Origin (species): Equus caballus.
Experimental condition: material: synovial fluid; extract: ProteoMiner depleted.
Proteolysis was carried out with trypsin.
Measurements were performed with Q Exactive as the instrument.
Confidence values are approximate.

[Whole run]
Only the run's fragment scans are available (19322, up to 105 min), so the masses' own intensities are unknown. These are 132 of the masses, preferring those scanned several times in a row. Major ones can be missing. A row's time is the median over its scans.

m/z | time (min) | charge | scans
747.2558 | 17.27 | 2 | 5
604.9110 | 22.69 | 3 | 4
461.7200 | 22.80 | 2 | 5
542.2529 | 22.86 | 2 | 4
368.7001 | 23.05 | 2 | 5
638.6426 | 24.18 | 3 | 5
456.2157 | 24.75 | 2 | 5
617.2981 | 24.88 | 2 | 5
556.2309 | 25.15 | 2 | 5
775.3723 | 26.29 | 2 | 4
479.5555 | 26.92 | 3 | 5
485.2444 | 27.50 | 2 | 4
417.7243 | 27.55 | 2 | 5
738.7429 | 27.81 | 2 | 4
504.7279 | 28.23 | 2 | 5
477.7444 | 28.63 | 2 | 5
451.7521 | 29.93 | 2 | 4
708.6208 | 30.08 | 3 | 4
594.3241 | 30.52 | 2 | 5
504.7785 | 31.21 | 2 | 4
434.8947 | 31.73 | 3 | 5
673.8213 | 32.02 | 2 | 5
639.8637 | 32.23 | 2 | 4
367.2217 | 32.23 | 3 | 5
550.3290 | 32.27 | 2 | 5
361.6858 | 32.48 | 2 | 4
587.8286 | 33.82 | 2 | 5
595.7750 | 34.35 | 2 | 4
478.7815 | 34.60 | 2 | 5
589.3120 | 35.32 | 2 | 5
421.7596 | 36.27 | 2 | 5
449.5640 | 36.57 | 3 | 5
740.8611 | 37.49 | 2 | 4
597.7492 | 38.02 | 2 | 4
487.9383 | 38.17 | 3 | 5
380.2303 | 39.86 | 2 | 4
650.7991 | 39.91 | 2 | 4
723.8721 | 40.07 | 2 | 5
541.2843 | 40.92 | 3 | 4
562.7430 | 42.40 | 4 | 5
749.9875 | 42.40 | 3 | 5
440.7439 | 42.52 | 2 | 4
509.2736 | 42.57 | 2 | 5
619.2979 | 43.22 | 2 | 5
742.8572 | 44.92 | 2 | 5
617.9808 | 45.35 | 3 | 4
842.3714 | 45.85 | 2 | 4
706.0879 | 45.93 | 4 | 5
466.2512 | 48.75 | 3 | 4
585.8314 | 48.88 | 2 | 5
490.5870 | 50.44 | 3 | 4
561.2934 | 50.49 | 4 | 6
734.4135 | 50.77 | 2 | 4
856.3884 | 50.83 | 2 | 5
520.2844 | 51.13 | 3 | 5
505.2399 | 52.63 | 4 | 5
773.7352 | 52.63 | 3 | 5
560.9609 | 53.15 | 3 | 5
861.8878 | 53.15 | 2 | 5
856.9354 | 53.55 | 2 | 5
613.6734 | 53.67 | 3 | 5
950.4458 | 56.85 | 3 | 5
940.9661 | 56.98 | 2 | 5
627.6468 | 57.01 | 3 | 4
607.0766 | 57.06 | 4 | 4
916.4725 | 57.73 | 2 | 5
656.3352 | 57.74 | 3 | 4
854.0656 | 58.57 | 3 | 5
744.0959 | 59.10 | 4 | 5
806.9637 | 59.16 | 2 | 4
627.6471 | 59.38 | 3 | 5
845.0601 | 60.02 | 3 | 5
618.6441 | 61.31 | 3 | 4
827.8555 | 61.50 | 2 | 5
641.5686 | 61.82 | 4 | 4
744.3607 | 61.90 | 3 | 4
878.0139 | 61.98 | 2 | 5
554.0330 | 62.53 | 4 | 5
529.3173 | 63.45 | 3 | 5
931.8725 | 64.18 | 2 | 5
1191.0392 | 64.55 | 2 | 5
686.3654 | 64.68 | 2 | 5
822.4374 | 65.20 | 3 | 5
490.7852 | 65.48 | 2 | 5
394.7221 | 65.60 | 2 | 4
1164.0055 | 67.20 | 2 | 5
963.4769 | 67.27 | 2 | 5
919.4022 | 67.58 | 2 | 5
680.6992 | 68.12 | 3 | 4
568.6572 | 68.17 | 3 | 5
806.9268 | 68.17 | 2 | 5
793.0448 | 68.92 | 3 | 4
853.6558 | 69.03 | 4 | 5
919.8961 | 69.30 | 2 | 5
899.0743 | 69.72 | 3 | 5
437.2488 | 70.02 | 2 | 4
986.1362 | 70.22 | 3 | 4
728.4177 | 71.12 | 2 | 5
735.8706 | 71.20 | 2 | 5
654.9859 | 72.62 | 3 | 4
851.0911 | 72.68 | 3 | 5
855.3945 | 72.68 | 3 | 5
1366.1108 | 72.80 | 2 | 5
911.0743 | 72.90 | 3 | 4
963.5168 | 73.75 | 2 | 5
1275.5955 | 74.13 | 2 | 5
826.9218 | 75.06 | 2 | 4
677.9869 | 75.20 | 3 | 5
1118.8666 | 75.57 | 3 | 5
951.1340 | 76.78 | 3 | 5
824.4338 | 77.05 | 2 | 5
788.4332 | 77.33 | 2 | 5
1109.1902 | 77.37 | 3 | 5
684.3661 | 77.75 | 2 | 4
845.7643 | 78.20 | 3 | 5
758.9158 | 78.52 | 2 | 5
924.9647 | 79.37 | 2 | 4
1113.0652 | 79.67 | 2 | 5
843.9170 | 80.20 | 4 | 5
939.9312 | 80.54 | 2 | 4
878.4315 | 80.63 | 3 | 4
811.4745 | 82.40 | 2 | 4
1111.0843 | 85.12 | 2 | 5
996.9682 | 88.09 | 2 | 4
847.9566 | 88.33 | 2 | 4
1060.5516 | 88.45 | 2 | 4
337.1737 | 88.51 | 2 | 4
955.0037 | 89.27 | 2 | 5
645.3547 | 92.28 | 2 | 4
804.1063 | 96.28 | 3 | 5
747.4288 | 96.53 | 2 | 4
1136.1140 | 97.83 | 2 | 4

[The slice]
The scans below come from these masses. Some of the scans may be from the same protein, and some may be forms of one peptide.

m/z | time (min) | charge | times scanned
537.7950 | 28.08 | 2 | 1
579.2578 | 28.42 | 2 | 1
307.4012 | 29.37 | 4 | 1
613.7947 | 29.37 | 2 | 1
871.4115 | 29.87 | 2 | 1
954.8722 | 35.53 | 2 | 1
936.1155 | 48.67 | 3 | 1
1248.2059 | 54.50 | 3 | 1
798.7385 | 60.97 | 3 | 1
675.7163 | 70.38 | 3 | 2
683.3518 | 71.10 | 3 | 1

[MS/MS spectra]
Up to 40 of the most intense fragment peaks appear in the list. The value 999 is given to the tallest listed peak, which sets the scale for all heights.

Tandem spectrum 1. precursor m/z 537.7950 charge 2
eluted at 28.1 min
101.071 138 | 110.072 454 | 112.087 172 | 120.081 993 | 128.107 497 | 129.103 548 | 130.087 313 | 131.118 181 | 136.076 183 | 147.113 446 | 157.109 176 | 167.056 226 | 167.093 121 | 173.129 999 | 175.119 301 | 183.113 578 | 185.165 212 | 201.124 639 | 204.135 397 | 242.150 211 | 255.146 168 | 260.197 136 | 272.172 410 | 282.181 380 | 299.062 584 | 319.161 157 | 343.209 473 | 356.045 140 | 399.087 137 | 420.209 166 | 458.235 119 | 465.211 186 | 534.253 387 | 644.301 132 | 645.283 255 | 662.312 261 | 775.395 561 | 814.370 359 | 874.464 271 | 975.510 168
Peptide: VTVLQNTDGK (prob. 0.99)
From: Lactotransferrin (LTF, O77811)
What each peak is:
y1: 147.11
y2: 204.14
y3: 319.16
y4: 420.21
y5: 534.25
y6: 662.31
y7: 775.40
y8: 874.46
y9: 975.51
b2: 201.12
y1-H2O: 129.10
y1-NH3: 130.09
y6-H2O: 644.30
y6-NH3: 645.28
b2-H2O: 183.11
b3-H2O: 282.18
a2: 173.13
internal LQ: 242.15
immonium Q: 101.07

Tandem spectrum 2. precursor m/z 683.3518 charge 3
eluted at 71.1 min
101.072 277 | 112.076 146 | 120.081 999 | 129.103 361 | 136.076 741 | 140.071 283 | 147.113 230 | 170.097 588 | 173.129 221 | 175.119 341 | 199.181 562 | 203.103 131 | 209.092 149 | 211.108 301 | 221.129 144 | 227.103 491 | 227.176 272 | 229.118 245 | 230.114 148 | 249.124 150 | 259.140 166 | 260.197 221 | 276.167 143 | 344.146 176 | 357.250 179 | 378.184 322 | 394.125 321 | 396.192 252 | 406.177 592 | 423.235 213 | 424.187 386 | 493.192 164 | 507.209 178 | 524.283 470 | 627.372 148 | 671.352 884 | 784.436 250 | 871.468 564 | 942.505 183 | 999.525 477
Peptide: ILDDYVTTQGASLFTFTR (prob. 0.99)
From: Plasminogen (PLG, A0A9L0SQ87)
What each peak is:
y1: 175.12
y2: 276.17
y3: 423.24
y4: 524.28
y5: 671.35
y6: 784.44
y7: 871.47
y8: 942.51
y9: 999.53
b2: 227.18
y2-NH3: 259.14
a2: 199.18
internal TT: 203.10
internal FT-CO: 221.13
internal LD: 229.12
internal TQ: 230.11
internal FT: 249.12
internal LDD: 344.15
internal FTF-H2O: 378.18
internal DDY: 394.13
internal FTF: 396.19
internal DDYV: 493.19
internal LDDY: 507.21
immonium Q: 101.07
immonium F: 120.08
immonium Y: 136.08

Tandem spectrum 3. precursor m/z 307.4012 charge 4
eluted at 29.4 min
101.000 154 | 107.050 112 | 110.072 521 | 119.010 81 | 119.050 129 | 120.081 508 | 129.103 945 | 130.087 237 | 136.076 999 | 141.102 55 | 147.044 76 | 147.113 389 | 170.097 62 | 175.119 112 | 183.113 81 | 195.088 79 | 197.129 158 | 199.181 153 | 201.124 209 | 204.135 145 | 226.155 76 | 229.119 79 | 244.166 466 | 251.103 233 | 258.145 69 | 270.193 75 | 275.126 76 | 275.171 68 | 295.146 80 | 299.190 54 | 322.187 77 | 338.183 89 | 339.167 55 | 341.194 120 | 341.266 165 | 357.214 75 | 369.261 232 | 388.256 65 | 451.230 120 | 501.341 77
Peptide: LDYDLEHHGK (prob. 0.90)
From: Thiol proteinase inhibitor (KNG1, A0A5F5PUE2)
What each peak is:
y1: 147.11
y2: 204.14
y3: 341.19
b2: 229.12
y1-H2O: 129.10
y1-NH3: 130.09
y5-H2O^2+: 295.15
a2: 201.12
immonium H: 110.07
immonium Y: 136.08

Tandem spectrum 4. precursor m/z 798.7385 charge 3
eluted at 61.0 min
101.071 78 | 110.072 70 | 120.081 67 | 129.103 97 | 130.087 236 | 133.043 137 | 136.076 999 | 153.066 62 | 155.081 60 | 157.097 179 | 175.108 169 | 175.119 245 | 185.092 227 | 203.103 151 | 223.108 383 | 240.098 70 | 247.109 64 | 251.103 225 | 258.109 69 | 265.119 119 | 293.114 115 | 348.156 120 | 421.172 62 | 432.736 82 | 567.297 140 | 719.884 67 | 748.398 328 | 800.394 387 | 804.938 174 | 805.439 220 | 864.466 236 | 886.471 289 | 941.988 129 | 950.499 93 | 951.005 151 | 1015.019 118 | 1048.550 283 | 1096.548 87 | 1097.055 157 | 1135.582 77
Peptide: TTYEQYLGSEYVTSITNLRR (prob. 0.90)
From: Lactotransferrin (LTF, O77811)
What each peak is:
y1: 175.12
y12^2+: 719.88
y13^2+: 748.40
y14^2+: 804.94
y15^2+: 886.47
y16^2+: 950.50
y17^2+: 1015.02
y18^2+: 1096.55
b2: 203.10
y16-NH3^2+: 941.99
b2-H2O: 185.09
b3-H2O: 348.16
a2: 175.11
internal EQ-H2O: 240.10
internal TY-H2O: 247.11
internal EQ: 258.11
internal TY: 265.12
internal YE: 293.11
internal YEQ: 421.17
immonium Q: 101.07
immonium Y: 136.08
y14^2+ isotope: 805.44
y16^2+ isotope: 951.01
y18^2+ isotope: 1097.06
Probable co-eluting peptide: SYLSM(ox)VGSC(cam)C(cam)TSPSPTVC(cam)FLK/3 at m/z 799.69, with b2 251.10, y4 567.30, y7 864.47, y9 1048.55, y10 1135.58

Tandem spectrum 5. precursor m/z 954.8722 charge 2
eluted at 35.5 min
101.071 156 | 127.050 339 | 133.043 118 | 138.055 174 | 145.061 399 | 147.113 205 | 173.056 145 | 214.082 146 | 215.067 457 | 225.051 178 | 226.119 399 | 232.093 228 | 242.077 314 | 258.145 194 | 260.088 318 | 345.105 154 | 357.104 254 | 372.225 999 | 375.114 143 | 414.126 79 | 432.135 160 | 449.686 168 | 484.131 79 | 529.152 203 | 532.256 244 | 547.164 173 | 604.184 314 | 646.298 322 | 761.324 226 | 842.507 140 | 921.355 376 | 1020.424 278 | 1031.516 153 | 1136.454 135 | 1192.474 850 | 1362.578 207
Peptide: (cam)-DSDGDGIGDVC(cam)DNC(cam)PQK (prob. 0.90)
From: Cartilage oligomeric matrix protein (COMP, F6U3D3)
What each peak is:
y1: 147.11
y3: 372.23
y4: 532.26
y5: 646.30
y6: 761.32
y7: 921.36
y8: 1020.42
y10: 1192.47
y12: 1362.58
b1: 173.06
b2: 260.09
b3: 375.11
b4: 432.14
b5: 547.16
b6: 604.18
y2-NH3: 258.15
b2-H2O: 242.08
b3-H2O: 357.10
b4-H2O: 414.13
b5-H2O: 529.15
a1: 145.06
a2: 232.09
internal PQ: 226.12
internal DGDG: 345.11
immonium Q: 101.07
immonium C(cam): 133.04

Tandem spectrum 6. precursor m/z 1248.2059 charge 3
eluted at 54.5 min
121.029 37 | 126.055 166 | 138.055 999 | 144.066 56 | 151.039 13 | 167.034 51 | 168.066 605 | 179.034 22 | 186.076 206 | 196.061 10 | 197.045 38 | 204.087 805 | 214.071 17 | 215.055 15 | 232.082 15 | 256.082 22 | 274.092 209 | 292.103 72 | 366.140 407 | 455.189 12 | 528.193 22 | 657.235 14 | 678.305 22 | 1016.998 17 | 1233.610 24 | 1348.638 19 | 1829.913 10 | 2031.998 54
Peptide: no confident match

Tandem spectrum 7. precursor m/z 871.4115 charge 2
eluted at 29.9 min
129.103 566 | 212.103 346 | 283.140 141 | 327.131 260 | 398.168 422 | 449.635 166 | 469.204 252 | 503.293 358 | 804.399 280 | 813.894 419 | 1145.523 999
Peptide: DPNAAKPEDWDERAK (prob. 0.99)
From: Calreticulin (A0A9L0RBQ7)
What each peak is:
y4: 503.29
y6: 804.40
y9: 1145.52
y14^2+: 813.89
b3: 327.13
b4: 398.17
b5: 469.20
y1-H2O: 129.10
internal PN: 212.10
internal PNA: 283.14

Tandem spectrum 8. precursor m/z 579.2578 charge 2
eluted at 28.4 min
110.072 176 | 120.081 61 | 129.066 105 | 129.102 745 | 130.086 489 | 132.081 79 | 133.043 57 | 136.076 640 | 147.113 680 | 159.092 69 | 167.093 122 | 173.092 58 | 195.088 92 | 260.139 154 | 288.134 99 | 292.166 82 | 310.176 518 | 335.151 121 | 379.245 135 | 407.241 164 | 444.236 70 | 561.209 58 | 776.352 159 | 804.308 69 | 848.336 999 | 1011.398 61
Peptide: TWREC(cam)DYK (prob. 0.98)
From: Thiol proteinase inhibitor (KNG1, A0A5F5PUE2)
What each peak is:
y1: 147.11
y2: 310.18
b2: 288.13
b3: 444.24
b6: 848.34
b7: 1011.40
y1-H2O: 129.10
y1-NH3: 130.09
y2-H2O: 292.17
a2: 260.14
internal REC(cam)D: 561.21
immonium C(cam): 133.04
immonium Y: 136.08
immonium W: 159.09

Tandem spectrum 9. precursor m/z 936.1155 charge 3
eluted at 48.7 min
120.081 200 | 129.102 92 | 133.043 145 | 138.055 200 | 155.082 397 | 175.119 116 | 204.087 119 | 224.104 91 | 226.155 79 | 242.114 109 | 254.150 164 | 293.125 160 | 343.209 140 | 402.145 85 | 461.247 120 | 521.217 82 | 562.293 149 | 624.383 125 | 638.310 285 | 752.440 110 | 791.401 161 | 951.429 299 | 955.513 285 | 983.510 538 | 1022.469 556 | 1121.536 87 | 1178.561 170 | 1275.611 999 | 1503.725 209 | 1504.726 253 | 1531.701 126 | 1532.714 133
Peptide: SVRPLAQC(cam)APGSC(cam)FPGVAC(cam)TQTASGAR (prob. 0.99)
From: Cartilage oligomeric matrix protein (COMP, F6U3D3)
What each peak is:
y1: 175.12
y5: 461.25
y6: 562.29
y8: 791.40
y9: 951.43
y10: 1022.47
y11: 1121.54
y12: 1178.56
y13: 1275.61
y13^2+: 638.31
b3: 343.21
b6: 624.38
b7: 752.44
b9: 983.51
a9: 955.51
internal PG: 155.08
internal PGS-H2O: 224.10
internal PGS: 242.11
internal PGV: 254.15
internal PGSC(cam): 402.15
immonium F: 120.08
immonium C(cam): 133.04

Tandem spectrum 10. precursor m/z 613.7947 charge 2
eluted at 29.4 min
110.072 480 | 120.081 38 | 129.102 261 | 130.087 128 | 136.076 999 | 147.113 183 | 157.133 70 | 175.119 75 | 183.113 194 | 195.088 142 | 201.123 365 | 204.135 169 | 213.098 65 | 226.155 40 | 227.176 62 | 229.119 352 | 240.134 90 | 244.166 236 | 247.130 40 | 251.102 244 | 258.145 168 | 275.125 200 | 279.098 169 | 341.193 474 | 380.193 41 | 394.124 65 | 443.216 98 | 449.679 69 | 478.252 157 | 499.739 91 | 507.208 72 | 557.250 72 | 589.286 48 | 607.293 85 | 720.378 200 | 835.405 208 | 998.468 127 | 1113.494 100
Same neutral mass as scan 3, at another charge and at about the same time. The peaks in common include scan 3's b2, y1, y2 and y3.
Peptide: LDYDLEHHGK (prob. 0.99)
From: Thiol proteinase inhibitor (KNG1, A0A5F5PUE2)
What each peak is:
y1: 147.11
y2: 204.14
y3: 341.19
y4: 478.25
y5: 607.29
y6: 720.38
y7: 835.41
y8: 998.47
y8^2+: 499.74
y9: 1113.49
y9^2+: 557.25
b2: 229.12
b4: 507.21
y1-H2O: 129.10
y1-NH3: 130.09
y5-H2O: 589.29
a2: 201.12
internal HG: 195.09
internal HH-CO: 247.13
internal DY-CO: 251.10
internal HH: 275.13
internal DY: 279.10
internal LEH: 380.19
internal DYD: 394.12
immonium H: 110.07
immonium Y: 136.08

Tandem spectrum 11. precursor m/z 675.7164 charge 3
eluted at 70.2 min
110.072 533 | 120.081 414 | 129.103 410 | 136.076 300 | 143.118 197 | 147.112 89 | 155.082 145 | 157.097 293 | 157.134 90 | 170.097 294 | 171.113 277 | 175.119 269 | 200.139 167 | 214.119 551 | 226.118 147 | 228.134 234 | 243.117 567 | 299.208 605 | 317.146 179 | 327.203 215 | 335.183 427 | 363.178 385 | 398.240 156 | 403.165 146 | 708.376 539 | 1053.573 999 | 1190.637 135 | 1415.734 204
Peptide: VGGLVALPGAHPYIAALYSR (prob. 0.90)
From: Coagulation factor XII (F12, F7DGR1)
What each peak is:
y1: 175.12
y9: 1053.57
y10: 1190.64
y13: 1415.73
y13^2+: 708.38
b2: 157.10
b3: 214.12
b4: 327.20
a2: 129.10
a4: 299.21
internal GL-CO: 143.12
internal PG: 155.08
internal GL: 171.11
internal PGA: 226.12
internal GGL: 228.13
internal PGAH: 363.18
immonium H: 110.07
immonium Y: 136.08

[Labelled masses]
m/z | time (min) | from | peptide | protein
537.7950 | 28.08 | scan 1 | VTVLQNTDGK | LTF
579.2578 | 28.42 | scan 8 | TWREC(cam)DYK | KNG1
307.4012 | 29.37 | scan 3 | LDYDLEHHGK | KNG1
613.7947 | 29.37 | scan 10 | LDYDLEHHGK | KNG1
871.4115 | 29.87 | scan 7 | DPNAAKPEDWDERAK | Calreticulin (A0A9L0RBQ7)
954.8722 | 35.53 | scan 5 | (cam)-DSDGDGIGDVC(cam)DNC(cam)PQK | COMP
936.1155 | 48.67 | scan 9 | SVRPLAQC(cam)APGSC(cam)FPGVAC(cam)TQTASGAR | COMP
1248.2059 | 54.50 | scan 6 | not assigned | -
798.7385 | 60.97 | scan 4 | TTYEQYLGSEYVTSITNLRR | LTF
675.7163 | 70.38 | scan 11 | VGGLVALPGAHPYIAALYSR | F12
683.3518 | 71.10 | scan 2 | ILDDYVTTQGASLFTFTR | PLG

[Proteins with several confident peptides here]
- Scans 1 and 4: 2 peptides of Lactotransferrin (LTF, O77811). These scans cover residues 552-561 and 661-680 of its 695 residues.
- Scans 3, 8 and 10: 2 peptides of Thiol proteinase inhibitor (KNG1, A0A5F5PUE2). These scans cover residues 89-96 and 481-490 of its 653 residues.
- Scans 5 and 9: 2 peptides of Cartilage oligomeric matrix protein (COMP, F6U3D3). These scans cover residues 88-114 and 401-417 of its 761 residues.